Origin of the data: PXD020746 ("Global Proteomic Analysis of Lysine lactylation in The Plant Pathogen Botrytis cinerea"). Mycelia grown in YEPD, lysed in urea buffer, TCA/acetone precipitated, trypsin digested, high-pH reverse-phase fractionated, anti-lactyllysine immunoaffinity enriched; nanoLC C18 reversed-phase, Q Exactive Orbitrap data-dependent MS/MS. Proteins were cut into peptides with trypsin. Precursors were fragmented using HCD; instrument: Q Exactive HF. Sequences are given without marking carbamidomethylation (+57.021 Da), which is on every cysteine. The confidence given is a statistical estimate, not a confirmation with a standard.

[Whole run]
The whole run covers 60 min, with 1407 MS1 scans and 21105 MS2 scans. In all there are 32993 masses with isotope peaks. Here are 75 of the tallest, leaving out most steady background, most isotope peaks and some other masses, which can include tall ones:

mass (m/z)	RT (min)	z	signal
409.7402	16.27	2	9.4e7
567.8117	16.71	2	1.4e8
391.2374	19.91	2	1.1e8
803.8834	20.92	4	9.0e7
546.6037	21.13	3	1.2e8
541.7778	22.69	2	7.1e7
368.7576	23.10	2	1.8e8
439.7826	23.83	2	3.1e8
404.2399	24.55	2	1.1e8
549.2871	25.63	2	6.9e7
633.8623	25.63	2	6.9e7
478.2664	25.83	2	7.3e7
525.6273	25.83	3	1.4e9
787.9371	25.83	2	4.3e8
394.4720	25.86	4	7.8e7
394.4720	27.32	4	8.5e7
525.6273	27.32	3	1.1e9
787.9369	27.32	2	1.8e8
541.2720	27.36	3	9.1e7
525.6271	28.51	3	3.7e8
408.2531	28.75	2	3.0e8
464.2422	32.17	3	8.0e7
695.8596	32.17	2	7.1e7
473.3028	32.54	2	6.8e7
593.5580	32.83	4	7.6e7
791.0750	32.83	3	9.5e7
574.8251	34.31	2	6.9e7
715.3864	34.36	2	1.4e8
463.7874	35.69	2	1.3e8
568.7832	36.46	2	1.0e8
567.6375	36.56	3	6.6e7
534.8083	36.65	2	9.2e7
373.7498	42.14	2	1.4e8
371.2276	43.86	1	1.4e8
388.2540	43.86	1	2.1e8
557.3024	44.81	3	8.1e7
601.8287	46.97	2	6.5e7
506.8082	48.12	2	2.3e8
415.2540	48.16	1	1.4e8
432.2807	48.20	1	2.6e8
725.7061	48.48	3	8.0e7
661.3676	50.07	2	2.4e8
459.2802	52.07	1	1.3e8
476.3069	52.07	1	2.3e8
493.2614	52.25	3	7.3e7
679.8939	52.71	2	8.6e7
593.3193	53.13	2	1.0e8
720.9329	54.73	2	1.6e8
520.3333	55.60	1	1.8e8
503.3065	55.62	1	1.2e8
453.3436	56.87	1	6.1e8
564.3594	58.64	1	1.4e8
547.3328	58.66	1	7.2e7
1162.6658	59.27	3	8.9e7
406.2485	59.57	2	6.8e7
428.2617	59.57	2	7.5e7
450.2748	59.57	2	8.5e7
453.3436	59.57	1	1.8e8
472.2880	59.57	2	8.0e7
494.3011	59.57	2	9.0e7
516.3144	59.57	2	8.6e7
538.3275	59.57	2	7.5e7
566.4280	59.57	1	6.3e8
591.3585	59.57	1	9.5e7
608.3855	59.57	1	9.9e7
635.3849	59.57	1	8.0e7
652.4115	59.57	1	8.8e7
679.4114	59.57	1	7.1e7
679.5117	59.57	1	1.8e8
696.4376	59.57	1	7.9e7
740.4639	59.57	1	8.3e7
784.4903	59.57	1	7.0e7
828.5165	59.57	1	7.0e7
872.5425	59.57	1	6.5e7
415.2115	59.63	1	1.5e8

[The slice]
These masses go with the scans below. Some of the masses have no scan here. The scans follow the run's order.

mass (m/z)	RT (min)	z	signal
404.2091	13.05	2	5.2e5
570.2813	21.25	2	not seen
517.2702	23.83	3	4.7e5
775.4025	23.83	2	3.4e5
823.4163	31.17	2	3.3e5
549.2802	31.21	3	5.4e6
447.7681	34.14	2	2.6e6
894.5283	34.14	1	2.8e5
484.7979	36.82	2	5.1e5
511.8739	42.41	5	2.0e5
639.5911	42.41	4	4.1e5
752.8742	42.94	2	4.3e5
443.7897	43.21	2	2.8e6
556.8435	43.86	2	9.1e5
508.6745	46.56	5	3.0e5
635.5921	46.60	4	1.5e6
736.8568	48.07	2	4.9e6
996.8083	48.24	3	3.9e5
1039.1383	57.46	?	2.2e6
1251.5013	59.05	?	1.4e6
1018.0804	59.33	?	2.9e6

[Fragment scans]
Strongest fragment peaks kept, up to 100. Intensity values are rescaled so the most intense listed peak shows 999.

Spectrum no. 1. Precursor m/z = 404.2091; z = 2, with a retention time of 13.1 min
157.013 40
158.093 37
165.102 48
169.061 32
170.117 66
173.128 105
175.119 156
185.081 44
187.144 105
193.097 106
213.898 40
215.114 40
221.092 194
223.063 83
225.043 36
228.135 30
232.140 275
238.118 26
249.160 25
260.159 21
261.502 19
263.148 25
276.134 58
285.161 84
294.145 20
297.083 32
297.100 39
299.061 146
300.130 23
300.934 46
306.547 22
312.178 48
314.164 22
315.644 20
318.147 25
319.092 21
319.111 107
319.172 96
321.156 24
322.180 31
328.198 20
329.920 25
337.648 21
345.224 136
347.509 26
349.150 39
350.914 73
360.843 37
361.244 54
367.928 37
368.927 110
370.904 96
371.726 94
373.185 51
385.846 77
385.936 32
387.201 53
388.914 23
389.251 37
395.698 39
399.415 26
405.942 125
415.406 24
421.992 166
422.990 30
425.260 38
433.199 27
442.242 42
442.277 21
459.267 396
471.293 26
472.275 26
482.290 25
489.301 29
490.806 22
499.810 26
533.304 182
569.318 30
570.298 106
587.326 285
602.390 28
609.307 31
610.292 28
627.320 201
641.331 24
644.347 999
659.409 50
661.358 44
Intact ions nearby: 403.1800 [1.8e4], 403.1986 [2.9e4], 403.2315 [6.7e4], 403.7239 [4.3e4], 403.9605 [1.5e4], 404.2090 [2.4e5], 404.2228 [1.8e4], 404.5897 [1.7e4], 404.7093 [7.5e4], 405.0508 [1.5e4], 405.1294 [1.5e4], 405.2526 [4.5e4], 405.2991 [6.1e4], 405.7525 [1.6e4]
Ion assignments:
mz,ion
175.119,y1
232.140,y2
345.224,y3
459.267,y4
587.326,y5
644.347,y6
221.092,b2
349.150,b3
158.093,y1-NH3
215.114,y2-NH3
328.198,y3-NH3
442.242,y4-NH3
570.298,y5-NH3
627.320,y6-NH3
314.164,y6-NH3++
193.097,a2
321.156,a3
395.698,p-NH3++
228.135,NL internal
300.130,GQN internal
Matches:
1. YGQNLGR, probability 99%

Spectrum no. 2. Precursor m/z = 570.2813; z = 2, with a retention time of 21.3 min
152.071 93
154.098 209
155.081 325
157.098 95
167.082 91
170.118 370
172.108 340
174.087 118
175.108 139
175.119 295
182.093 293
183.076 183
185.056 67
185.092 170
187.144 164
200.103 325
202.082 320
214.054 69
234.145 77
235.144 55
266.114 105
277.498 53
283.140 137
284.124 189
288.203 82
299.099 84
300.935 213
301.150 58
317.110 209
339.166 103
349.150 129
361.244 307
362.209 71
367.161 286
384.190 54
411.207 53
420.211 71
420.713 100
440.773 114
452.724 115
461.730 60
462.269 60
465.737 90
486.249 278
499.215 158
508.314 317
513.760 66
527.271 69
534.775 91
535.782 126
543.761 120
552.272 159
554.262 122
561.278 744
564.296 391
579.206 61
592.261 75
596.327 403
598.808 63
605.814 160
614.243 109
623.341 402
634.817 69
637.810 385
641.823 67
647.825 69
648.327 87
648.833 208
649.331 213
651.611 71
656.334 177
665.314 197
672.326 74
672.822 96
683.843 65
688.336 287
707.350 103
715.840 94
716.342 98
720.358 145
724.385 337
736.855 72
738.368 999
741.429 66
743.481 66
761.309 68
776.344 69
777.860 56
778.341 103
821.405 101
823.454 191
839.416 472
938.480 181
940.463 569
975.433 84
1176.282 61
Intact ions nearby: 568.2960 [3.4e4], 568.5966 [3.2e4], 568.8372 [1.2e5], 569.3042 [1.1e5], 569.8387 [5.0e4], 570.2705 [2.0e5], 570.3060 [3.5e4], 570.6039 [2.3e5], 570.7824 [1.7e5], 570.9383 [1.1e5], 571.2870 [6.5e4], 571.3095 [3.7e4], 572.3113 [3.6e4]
Ion assignments:
mz,ion
175.119,y1
288.203,y2
596.327,y5
724.385,y6
823.454,y7
938.480,y8
202.082,b2
317.110,b3
185.056,b2-NH3
299.099,b3-H2O
174.087,a2
561.278,p-H2O++
Matches:
1. NSDVQGNHIR, probability 99%

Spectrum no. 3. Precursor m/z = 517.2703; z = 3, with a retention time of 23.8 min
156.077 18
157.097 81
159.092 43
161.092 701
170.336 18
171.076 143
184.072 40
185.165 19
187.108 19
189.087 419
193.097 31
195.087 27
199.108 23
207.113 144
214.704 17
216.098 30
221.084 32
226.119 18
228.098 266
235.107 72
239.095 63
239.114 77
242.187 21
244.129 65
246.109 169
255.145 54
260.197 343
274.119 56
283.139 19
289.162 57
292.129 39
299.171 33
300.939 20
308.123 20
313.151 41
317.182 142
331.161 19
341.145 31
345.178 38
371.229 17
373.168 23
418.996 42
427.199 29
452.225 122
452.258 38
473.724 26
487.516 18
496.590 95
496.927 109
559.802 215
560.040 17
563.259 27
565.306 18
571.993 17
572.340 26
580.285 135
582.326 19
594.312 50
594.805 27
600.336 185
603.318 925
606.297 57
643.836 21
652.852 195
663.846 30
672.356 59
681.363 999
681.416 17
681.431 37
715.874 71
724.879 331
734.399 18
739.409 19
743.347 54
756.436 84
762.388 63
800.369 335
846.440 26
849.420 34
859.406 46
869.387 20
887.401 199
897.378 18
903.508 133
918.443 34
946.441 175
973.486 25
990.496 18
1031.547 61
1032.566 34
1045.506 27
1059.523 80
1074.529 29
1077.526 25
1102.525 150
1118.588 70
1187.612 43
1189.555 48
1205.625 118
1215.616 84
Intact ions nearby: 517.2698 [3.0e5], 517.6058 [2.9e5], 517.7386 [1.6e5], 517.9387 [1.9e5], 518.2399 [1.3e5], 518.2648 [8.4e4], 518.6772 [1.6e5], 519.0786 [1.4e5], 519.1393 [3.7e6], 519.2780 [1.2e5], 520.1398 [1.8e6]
Ion assignments:
mz,ion
260.197,y2
600.336,y6
756.436,y7
903.508,y8
452.258,y8++
1118.588,y10
559.802,y10++
1205.625,y11
603.318,y11++
652.852,y12++
681.363,y13++
724.879,y14++
189.087,b2
246.109,b3
345.178,b4
242.187,y2-H2O
371.229,y3-H2O
582.326,y6-H2O
739.409,y7-NH3
1187.612,y11-H2O
594.312,y11-H2O++
594.805,y11-NH3++
672.356,y13-H2O++
715.874,y14-H2O++
171.076,b2-H2O
228.098,b3-H2O
161.092,a2
317.182,a4
157.097,GV internal
187.108,VS internal
216.098,SQ internal
226.119,SGV-H2O internal
244.129,SGV internal
331.161,SGVS internal
341.145,PGGE internal
Matches:
1. TSGVSSQFRPGGELK, probability 99%

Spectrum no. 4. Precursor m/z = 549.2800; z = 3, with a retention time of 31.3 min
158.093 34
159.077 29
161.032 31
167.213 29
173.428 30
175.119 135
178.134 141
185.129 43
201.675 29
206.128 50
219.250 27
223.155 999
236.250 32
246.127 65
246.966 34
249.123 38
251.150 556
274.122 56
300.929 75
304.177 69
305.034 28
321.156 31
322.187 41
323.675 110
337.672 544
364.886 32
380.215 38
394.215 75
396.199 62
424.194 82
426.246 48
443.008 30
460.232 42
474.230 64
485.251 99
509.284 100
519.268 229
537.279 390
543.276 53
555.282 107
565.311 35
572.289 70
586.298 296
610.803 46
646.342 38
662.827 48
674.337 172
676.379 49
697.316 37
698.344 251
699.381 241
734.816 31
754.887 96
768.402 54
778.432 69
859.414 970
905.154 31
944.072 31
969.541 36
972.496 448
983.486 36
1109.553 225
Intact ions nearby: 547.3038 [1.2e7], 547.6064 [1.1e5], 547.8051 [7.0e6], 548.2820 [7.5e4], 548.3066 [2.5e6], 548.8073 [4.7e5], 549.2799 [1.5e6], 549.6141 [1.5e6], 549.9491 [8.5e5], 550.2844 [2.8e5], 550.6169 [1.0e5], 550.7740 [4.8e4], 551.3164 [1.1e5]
Ion assignments:
mz,ion
175.119,y1
485.251,y3
586.298,y4
699.381,y5
859.414,y6
972.496,y7
1109.553,y8
555.282,y8++
662.827,y10++
698.344,y11++
754.887,y12++
251.150,b2
322.187,b3
537.279,b5
674.337,b6
337.672,b6++
394.215,b7++
474.230,b8++
158.093,y1-NH3
321.156,y2-NH3
610.803,y9-NH3++
304.177,b3-H2O
519.268,b5-H2O
572.289,b10-H2O++
223.155,a2
509.284,a5
646.342,a6
543.276,p-H2O+++
159.077,AS internal
185.129,IA internal
246.127,LC-CO internal
249.123,TF internal
274.122,LC internal
424.194,ASQH internal
Matches:
1. HIASQHLCLTFYR, probability 99%

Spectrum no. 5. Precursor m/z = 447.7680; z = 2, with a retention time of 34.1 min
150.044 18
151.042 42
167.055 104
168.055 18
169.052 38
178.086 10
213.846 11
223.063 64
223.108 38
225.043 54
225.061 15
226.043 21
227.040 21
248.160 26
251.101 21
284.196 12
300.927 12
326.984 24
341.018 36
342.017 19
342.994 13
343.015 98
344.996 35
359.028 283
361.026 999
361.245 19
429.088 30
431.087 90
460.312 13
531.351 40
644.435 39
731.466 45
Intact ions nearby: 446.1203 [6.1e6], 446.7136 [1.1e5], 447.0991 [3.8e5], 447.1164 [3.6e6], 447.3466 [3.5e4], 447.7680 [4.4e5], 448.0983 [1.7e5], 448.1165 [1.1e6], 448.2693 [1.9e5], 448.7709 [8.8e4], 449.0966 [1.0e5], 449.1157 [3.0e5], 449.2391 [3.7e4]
Ion assignments:
mz,ion
248.160,y2
361.245,y3
460.312,y4
531.351,y5
644.435,y6
731.466,y7
251.101,b2
223.108,a2
Matches:
1. YSIAVITK, probability 90%

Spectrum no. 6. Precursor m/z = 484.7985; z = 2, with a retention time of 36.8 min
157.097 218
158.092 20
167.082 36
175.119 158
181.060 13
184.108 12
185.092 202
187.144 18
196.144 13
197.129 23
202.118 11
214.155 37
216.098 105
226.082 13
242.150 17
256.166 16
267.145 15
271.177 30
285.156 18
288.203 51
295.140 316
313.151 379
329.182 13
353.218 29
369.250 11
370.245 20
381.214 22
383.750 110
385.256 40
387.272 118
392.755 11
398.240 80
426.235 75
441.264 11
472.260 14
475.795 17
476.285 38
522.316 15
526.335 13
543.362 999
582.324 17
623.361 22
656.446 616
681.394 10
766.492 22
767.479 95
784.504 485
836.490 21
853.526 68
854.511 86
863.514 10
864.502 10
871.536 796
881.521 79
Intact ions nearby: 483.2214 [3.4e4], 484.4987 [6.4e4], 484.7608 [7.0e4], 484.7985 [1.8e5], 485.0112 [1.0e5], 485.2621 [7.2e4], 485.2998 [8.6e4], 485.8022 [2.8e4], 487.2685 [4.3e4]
Ion assignments:
mz,ion
175.119,y1
288.203,y2
387.272,y3
543.362,y5
656.446,y6
784.504,y7
392.755,y7++
871.536,y8
185.092,b2
313.151,b3
426.235,b4
582.324,b6
681.394,b7
158.092,y1-NH3
271.177,y2-NH3
370.245,y3-NH3
526.335,y5-NH3
767.479,y7-NH3
853.526,y8-H2O
854.511,y8-NH3
167.082,b2-H2O
295.140,b3-H2O
157.097,a2
285.156,a3
398.240,a4
475.795,p-H2O++
476.285,p-NH3++
214.155,QI-CO internal
216.098,SQ internal
242.150,QI internal
256.166,GVV internal
329.182,SQI internal
369.250,IGVV internal
Matches:
1. PSQIGVVLR, probability 99%

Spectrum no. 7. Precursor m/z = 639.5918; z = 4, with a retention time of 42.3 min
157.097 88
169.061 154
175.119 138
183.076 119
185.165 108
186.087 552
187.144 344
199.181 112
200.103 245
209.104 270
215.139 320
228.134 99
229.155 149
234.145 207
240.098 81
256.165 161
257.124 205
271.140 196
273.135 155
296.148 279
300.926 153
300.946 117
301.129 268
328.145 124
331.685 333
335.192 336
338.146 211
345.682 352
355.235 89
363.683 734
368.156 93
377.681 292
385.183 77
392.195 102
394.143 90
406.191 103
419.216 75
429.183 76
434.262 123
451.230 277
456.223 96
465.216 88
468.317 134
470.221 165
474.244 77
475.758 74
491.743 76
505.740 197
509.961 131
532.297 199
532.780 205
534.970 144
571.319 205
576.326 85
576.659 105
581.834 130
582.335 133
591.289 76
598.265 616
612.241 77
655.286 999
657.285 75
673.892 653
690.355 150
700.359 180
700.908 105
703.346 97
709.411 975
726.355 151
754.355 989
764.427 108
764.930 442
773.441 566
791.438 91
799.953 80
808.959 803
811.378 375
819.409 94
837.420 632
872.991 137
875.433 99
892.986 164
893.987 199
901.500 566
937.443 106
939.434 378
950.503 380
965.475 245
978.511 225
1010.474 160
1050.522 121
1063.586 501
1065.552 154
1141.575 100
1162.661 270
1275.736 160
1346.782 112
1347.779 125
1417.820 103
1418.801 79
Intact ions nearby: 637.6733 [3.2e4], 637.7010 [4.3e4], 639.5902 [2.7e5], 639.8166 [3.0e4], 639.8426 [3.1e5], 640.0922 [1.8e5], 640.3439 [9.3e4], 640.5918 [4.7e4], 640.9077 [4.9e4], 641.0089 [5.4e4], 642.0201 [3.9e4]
Ion assignments:
mz,ion
234.145,y2
335.192,y3
434.262,y4
571.319,y5
700.359,y6
837.420,y7
419.216,y7++
950.503,y8
475.758,y8++
1063.586,y9
532.297,y9++
1162.661,y10
581.834,y10++
1275.736,y11
1346.782,y12
673.892,y12++
1417.820,y13
709.411,y13++
773.441,y14++
808.959,y15++
872.991,y16++
582.335,y16+++
901.500,y17++
209.104,b2
338.146,b3
451.230,b4
598.265,b5
655.286,b6
328.145,b6++
754.355,b7
377.681,b7++
811.378,b8
406.191,b8++
939.434,b9
470.221,b9++
1010.474,b10
505.740,b10++
819.409,y7-H2O
764.930,y14-NH3++
799.953,y15-H2O++
892.986,y17-NH3++
591.289,b6-CH4SO
690.355,b7-CH4SO
875.433,b9-CH4SO
726.355,a7
157.097,GV internal
186.087,GQ internal
200.103,QA internal
256.165,AAL internal
257.124,GQA internal
271.140,AQA internal
355.235,AALV internal
385.183,GQAQ internal
1347.779,y12 iso1
Matches:
1. AHELM[Oxidation]GVGQAQAALVLLHEHVTSK, probability 99%

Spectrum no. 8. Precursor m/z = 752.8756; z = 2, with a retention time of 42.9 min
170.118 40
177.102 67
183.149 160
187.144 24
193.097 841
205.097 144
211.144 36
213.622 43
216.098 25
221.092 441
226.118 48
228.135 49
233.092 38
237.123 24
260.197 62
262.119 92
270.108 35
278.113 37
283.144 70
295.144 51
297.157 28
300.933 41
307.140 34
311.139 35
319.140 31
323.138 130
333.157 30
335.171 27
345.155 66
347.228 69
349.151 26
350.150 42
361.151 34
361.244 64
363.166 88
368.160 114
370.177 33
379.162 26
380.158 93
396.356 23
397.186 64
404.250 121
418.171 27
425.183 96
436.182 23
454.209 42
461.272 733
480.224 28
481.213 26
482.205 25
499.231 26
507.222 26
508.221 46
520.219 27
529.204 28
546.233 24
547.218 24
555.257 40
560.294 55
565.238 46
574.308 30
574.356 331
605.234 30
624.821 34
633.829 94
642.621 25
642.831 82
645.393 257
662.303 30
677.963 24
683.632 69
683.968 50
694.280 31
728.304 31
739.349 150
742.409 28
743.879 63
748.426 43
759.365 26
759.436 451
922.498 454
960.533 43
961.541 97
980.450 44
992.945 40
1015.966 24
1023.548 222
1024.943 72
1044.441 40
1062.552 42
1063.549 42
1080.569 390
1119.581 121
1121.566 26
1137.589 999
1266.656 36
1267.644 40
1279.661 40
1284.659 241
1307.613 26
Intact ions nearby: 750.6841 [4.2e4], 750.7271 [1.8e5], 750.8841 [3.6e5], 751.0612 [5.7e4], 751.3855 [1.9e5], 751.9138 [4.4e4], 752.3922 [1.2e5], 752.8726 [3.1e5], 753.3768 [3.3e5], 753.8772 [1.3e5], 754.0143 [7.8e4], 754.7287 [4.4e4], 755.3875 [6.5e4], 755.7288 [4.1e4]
Ion assignments:
mz,ion
260.197,y2
347.228,y3
404.250,y4
461.272,y5
574.356,y6
645.393,y7
759.436,y8
922.498,y9
1023.548,y10
1080.569,y11
1137.589,y12
1284.659,y13
642.831,y13++
221.092,b2
368.160,b3
425.183,b4
482.205,b5
742.409,y8-NH3
1062.552,y11-H2O
1063.549,y11-NH3
1119.581,y12-H2O
560.294,y12-H2O++
1266.656,y13-H2O
633.829,y13-H2O++
350.150,b3-H2O
565.238,b6-H2O
728.304,b7-H2O
193.097,a2
397.186,a4
454.209,a5
177.102,FG-CO internal
205.097,FG internal
216.098,GGT internal
228.135,IGG internal
262.119,FGG internal
278.113,YN internal
283.144,YF-CO internal
311.139,YF internal
349.151,YNA internal
361.151,TYN-H2O internal
363.166,FGGT internal
379.162,TYN internal
436.182,GTYN internal
Matches:
1. GYFGGTYNAIGGSIK, probability 99%

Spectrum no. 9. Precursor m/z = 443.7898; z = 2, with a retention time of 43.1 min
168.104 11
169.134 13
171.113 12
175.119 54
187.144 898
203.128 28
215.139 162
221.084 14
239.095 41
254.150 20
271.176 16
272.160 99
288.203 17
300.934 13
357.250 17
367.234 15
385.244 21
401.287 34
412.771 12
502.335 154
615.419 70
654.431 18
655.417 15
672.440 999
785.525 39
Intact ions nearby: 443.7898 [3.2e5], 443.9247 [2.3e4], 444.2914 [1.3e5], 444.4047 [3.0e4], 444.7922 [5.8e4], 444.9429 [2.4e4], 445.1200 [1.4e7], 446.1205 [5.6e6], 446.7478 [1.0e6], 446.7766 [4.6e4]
Ion assignments:
mz,ion
175.119,y1
288.203,y2
401.287,y3
502.335,y4
615.419,y5
672.440,y6
785.525,y7
215.139,b2
272.160,b3
385.244,b4
271.176,y2-NH3
654.431,y6-H2O
655.417,y6-NH3
254.150,b3-H2O
367.234,b4-H2O
187.144,a2
357.250,a4
171.113,LG internal
Matches:
1. TLGLTIIR, probability 95%

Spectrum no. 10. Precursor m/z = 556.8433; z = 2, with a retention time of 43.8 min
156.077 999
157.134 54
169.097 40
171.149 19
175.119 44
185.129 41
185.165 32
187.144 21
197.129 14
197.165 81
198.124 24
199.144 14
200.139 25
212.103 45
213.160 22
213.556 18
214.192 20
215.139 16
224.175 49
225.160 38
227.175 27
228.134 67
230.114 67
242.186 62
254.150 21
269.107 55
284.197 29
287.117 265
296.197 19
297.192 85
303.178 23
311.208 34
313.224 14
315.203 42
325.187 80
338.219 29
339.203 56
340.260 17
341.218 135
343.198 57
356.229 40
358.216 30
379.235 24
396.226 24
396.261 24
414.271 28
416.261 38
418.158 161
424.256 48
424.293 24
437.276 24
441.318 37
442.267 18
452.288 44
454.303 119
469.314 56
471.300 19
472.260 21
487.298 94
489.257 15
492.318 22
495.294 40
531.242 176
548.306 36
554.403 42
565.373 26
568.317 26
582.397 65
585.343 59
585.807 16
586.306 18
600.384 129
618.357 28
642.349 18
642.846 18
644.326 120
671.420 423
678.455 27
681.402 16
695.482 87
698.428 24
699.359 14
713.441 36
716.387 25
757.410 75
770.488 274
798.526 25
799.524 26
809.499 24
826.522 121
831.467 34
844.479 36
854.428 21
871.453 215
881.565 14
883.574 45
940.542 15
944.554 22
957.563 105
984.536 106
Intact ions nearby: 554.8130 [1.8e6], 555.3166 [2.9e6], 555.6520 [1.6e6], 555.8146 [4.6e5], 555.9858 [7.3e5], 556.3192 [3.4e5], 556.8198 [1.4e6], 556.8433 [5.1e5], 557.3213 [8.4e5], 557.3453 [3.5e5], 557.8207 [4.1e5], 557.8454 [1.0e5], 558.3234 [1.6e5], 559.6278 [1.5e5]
Ion assignments:
mz,ion
175.119,y1
303.178,y2
416.261,y3
487.298,y4
600.384,y5
671.420,y6
770.488,y7
883.574,y8
230.114,b3
343.198,b4
442.267,b5
212.103,b3-H2O
325.187,b4-H2O
424.256,b5-H2O
495.294,b6-H2O
315.203,a4
414.271,a5
284.197,LVA internal
Matches:
1. AGTLVAIALQR, probability 99%

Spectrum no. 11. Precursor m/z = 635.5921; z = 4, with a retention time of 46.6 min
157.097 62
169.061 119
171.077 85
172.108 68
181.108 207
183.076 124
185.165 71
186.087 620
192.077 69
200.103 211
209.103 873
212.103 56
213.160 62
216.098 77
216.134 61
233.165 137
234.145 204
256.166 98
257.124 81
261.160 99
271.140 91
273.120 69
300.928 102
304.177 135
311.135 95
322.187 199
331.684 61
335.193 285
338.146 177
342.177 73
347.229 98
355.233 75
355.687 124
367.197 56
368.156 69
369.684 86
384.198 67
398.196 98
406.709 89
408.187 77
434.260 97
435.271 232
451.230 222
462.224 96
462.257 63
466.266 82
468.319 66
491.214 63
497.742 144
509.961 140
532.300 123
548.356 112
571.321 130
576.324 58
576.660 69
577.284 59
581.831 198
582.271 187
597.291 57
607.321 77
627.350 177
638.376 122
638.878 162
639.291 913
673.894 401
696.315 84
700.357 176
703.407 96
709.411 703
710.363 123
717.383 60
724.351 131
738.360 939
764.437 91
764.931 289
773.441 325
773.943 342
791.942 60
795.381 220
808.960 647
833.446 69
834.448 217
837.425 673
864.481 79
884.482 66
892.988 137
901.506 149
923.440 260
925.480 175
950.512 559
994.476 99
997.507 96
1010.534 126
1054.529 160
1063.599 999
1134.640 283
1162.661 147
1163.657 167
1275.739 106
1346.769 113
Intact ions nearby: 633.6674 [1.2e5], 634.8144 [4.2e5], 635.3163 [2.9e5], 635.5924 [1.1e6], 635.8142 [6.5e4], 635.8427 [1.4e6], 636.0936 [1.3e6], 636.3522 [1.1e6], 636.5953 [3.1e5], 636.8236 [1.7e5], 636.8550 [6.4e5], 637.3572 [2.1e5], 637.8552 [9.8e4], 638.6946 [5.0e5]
Against scan 7, the neutral mass is about 16.00 Da lighter. The peaks in common include that scan's y10++, y11, y12, y12++, y13++, y14++, y15++ and y17++. Shifted by that mass, divided by the ion's charge: scan 7's b5 to 582.271, b6 to 639.291, b7 to 738.360, b7++ to 369.684, b8 to 795.381.
Ion assignments:
mz,ion
234.145,y2
335.193,y3
434.260,y4
571.321,y5
700.357,y6
837.425,y7
950.512,y8
1063.599,y9
532.300,y9++
1162.661,y10
581.831,y10++
1275.739,y11
638.376,y11++
1346.769,y12
673.894,y12++
709.411,y13++
773.441,y14++
808.960,y15++
901.506,y17++
209.103,b2
338.146,b3
451.230,b4
582.271,b5
639.291,b6
738.360,b7
369.684,b7++
795.381,b8
398.196,b8++
923.440,b9
462.224,b9++
994.476,b10
497.742,b10++
597.291,b12++
216.134,y2-H2O
764.437,y14-H2O++
764.931,y14-NH3++
864.481,y16-NH3++
892.988,y17-NH3++
181.108,a2
710.363,a7
157.097,GV internal
172.108,QA-CO internal
185.165,LV-CO internal
186.087,GQ internal
200.103,QA internal
213.160,LV internal
256.166,AAL internal
257.124,GQA internal
271.140,AQA internal
342.177,GVGQ internal
355.233,AALV internal
638.878,y11++ iso1
773.943,y14++ iso1
1163.657,y10 iso1
Matches:
1. AHELMGVGQAQAALVLLHEHVTSK, probability 99%
Apparently also in the isolation window: HALIIFDDLSK, 2+, precursor 636.35. Ions: b3 322.187, y3 347.229, b4 435.271, y4 462.257, b5 548.356, y5 577.284, y6 724.351, b8 925.480, y10 1134.640

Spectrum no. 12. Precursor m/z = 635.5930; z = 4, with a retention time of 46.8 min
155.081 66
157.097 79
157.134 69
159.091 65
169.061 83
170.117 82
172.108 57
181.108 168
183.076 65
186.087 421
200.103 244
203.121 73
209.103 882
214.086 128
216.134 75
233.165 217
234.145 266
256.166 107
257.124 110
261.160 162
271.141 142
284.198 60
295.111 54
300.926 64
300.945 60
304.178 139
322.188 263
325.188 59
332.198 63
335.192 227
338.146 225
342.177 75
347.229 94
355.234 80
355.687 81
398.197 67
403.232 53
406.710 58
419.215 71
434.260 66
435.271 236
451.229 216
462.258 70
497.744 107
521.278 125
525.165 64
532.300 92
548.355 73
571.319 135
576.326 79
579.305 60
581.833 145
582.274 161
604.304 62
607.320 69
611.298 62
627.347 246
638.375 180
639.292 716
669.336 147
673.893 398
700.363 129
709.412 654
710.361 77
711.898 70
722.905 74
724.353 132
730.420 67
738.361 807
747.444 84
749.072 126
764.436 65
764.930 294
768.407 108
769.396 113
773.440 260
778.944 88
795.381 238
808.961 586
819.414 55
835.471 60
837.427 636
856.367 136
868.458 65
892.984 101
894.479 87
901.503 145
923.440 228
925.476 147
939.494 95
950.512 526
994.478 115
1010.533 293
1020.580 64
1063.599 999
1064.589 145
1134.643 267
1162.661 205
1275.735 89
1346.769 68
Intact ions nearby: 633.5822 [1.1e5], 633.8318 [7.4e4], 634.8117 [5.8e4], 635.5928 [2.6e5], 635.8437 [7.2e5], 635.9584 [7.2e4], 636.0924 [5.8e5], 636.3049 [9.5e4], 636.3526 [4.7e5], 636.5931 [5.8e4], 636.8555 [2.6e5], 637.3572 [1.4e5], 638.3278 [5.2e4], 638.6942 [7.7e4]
The same precursor as scan 11 and at about the same time. The peaks in common include scan 11's y11, y11++, y12, y12++, y13++, y14++, y15++ and y17++.
Ion assignments:
mz,ion
234.145,y2
335.192,y3
434.260,y4
571.319,y5
700.363,y6
837.427,y7
419.215,y7++
950.512,y8
1063.599,y9
532.300,y9++
1162.661,y10
581.833,y10++
1275.735,y11
638.375,y11++
1346.769,y12
673.893,y12++
709.412,y13++
773.440,y14++
808.961,y15++
901.503,y17++
209.103,b2
338.146,b3
451.229,b4
582.274,b5
639.292,b6
738.361,b7
795.381,b8
398.197,b8++
923.440,b9
994.478,b10
497.744,b10++
216.134,y2-H2O
819.414,y7-H2O
764.436,y14-H2O++
764.930,y14-NH3++
892.984,y17-NH3++
181.108,a2
611.298,a6
710.361,a7
157.097,GV internal
172.108,QA-CO internal
186.087,GQ internal
200.103,QA internal
256.166,AAL internal
257.124,GQA internal
271.141,AQA internal
284.198,ALV internal
342.177,GVGQ internal
355.234,AALV internal
Matches:
1. AHELMGVGQAQAALVLLHEHVTSK, probability 99%
Apparently also in the isolation window: HALIIFDDLSK, 2+, precursor 636.35. Ions: b3 322.188, y3 347.229, b4 435.271, y4 462.258, b5 548.355, y6 724.353, b8 925.476, y10 1134.643

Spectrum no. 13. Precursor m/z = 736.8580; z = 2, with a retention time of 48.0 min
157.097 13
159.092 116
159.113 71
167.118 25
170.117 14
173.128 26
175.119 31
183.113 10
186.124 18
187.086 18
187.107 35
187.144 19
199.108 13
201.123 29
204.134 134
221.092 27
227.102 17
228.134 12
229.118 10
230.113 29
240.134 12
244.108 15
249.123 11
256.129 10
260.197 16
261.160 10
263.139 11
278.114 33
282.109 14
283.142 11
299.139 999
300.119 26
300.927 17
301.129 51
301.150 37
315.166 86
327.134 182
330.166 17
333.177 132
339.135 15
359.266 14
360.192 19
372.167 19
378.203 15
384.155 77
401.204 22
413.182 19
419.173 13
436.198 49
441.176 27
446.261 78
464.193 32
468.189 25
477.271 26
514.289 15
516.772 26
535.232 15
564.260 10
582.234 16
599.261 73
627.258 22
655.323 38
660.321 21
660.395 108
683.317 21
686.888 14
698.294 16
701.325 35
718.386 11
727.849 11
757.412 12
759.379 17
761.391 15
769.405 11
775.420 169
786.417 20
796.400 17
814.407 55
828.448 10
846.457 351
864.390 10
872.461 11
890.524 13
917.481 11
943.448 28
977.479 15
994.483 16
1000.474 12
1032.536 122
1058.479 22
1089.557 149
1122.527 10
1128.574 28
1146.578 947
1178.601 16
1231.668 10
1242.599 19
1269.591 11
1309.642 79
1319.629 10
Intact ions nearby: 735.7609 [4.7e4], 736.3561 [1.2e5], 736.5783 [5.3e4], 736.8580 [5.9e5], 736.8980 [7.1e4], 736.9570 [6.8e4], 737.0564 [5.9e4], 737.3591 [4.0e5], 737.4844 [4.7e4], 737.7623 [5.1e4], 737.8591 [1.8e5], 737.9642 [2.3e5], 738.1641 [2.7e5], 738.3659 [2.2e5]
Ion assignments:
mz,ion
204.134,y2
333.177,y3
446.261,y4
660.395,y5
775.420,y6
846.457,y7
1032.536,y8
516.772,y8++
1089.557,y9
1146.578,y10
1309.642,y11
655.323,y11++
327.134,b2
384.155,b3
441.176,b4
627.258,b5
698.294,b6
186.124,y2-H2O
187.107,y2-NH3
315.166,y3-H2O
757.412,y6-H2O
828.448,y7-H2O
1128.574,y10-H2O
1122.527,b9-H2O
299.139,a2
413.182,a4
599.261,a5
727.849,p-H2O++
221.092,YG internal
244.108,GW internal
278.114,YGG internal
301.129,GGW internal
330.166,DK[hydroxyisobutyryl] internal
372.167,GGWA internal
401.204,ADK[hydroxyisobutyryl] internal
464.193,YGGW internal
514.289,ADK[hydroxyisobutyryl]I internal
159.092,imm. W
Matches:
1. YYGGWADK[hydroxyisobutyryl]IEGK, probability 90%

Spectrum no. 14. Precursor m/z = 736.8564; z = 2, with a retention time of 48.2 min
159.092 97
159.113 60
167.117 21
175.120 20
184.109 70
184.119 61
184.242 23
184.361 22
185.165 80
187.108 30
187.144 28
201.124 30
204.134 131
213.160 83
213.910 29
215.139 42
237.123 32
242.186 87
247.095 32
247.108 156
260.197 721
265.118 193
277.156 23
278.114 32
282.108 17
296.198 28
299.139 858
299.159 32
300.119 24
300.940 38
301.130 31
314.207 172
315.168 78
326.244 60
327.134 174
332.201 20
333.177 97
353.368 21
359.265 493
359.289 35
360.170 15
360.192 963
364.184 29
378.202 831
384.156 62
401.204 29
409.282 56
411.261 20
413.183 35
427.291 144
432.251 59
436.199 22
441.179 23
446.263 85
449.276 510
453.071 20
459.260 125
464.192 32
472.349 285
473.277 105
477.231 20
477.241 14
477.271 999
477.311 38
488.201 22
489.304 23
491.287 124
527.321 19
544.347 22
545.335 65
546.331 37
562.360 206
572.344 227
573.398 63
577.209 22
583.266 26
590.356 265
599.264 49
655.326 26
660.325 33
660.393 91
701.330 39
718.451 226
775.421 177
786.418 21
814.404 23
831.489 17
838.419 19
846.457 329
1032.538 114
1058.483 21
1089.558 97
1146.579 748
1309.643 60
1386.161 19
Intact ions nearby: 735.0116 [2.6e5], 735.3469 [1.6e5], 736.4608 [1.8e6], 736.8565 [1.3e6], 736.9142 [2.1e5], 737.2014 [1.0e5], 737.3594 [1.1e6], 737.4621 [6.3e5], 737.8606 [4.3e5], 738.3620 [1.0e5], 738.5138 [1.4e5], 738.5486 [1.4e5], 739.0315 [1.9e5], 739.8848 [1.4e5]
The same precursor as scan 13 and at about the same time. Recurring here: that scan's y5, y6, y7, y8, y9, y10, y11 and y11++.
Ion assignments:
mz,ion
204.134,y2
333.177,y3
446.263,y4
660.393,y5
775.421,y6
846.457,y7
1032.538,y8
1089.558,y9
1146.579,y10
1309.643,y11
655.326,y11++
327.134,b2
384.156,b3
441.179,b4
187.108,y2-NH3
315.168,y3-H2O
299.139,a2
413.183,a4
278.114,YGG internal
301.130,GGW internal
401.204,ADK[hydroxyisobutyryl] internal
464.192,YGGW internal
159.092,imm. W
Matches:
1. YYGGWADK[hydroxyisobutyryl]IEGK, probability 90%

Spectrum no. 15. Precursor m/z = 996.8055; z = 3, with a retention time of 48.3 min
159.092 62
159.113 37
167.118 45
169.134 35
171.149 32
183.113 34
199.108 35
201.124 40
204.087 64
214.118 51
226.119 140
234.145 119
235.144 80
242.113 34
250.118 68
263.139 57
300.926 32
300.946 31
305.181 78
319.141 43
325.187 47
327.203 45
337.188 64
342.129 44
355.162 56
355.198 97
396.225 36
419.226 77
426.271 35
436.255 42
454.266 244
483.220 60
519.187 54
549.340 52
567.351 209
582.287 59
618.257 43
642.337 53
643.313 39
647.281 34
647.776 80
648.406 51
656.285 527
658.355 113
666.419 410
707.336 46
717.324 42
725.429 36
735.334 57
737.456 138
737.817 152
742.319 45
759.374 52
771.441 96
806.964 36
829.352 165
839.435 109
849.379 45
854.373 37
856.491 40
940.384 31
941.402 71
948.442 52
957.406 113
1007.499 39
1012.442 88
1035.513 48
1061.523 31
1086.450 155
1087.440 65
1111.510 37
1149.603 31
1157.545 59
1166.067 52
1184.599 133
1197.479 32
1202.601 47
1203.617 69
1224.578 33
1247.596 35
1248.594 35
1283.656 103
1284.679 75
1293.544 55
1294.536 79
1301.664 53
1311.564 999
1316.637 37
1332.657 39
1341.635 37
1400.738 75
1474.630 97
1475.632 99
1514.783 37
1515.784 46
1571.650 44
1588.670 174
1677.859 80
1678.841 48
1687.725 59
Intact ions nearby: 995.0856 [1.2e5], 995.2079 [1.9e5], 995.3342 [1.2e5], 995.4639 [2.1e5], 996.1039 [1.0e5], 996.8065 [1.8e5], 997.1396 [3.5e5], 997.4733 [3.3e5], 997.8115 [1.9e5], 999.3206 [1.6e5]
Ion assignments:
mz,ion
234.145,y2
305.181,y3
419.226,y4
582.287,y5
742.319,y6
829.352,y7
957.406,y8
1086.450,y9
1311.564,y11
656.285,y11++
1474.630,y12
737.817,y12++
1588.670,y13
1687.725,y14
242.113,b3
355.198,b4
454.266,b5
567.351,b6
666.419,b7
737.456,b8
1202.601,b13
1301.664,b14
1400.738,b15
1514.783,b16
1677.859,b17
940.384,y8-NH3
1197.479,y10-NH3
1293.544,y11-H2O
1294.536,y11-NH3
647.281,y11-H2O++
647.776,y11-NH3++
1571.650,y13-NH3
337.188,b4-H2O
436.255,b5-H2O
549.340,b6-H2O
648.406,b7-H2O
1184.599,b13-H2O
1283.656,b14-H2O
214.118,a3
327.203,a4
426.271,a5
183.113,SI-H2O internal
201.124,SI internal
226.119,PQ internal
355.162,PQE internal
483.220,PQEQ internal
1475.632,y12 iso1
1515.784,b16 iso1
Matches:
1. PGSIVLVASM[Oxidation]SGSVVNYPQEQSCYNASK, probability 99%

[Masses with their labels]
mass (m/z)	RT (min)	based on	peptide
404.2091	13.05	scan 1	YGQNLGR
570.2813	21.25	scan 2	NSDVQGNHIR
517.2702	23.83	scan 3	TSGVSSQFRPGGELK
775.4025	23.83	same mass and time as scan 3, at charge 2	TSGVSSQFRPGGELK
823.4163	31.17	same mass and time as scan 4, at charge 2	HIASQHLCLTFYR
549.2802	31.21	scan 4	HIASQHLCLTFYR
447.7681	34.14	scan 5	YSIAVITK
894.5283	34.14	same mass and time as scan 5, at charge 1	YSIAVITK
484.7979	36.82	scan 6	PSQIGVVLR
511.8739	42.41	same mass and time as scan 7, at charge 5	AHELM[Oxidation]GVGQAQAALVLLHEHVTSK
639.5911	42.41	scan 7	AHELM[Oxidation]GVGQAQAALVLLHEHVTSK
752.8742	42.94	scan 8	GYFGGTYNAIGGSIK
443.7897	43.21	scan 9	TLGLTIIR
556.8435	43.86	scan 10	AGTLVAIALQR
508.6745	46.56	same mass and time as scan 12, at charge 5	AHELMGVGQAQAALVLLHEHVTSK
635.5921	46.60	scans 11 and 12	AHELMGVGQAQAALVLLHEHVTSK
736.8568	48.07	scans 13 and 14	YYGGWADK[hydroxyisobutyryl]IEGK
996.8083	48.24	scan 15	PGSIVLVASM[Oxidation]SGSVVNYPQEQSCYNASK
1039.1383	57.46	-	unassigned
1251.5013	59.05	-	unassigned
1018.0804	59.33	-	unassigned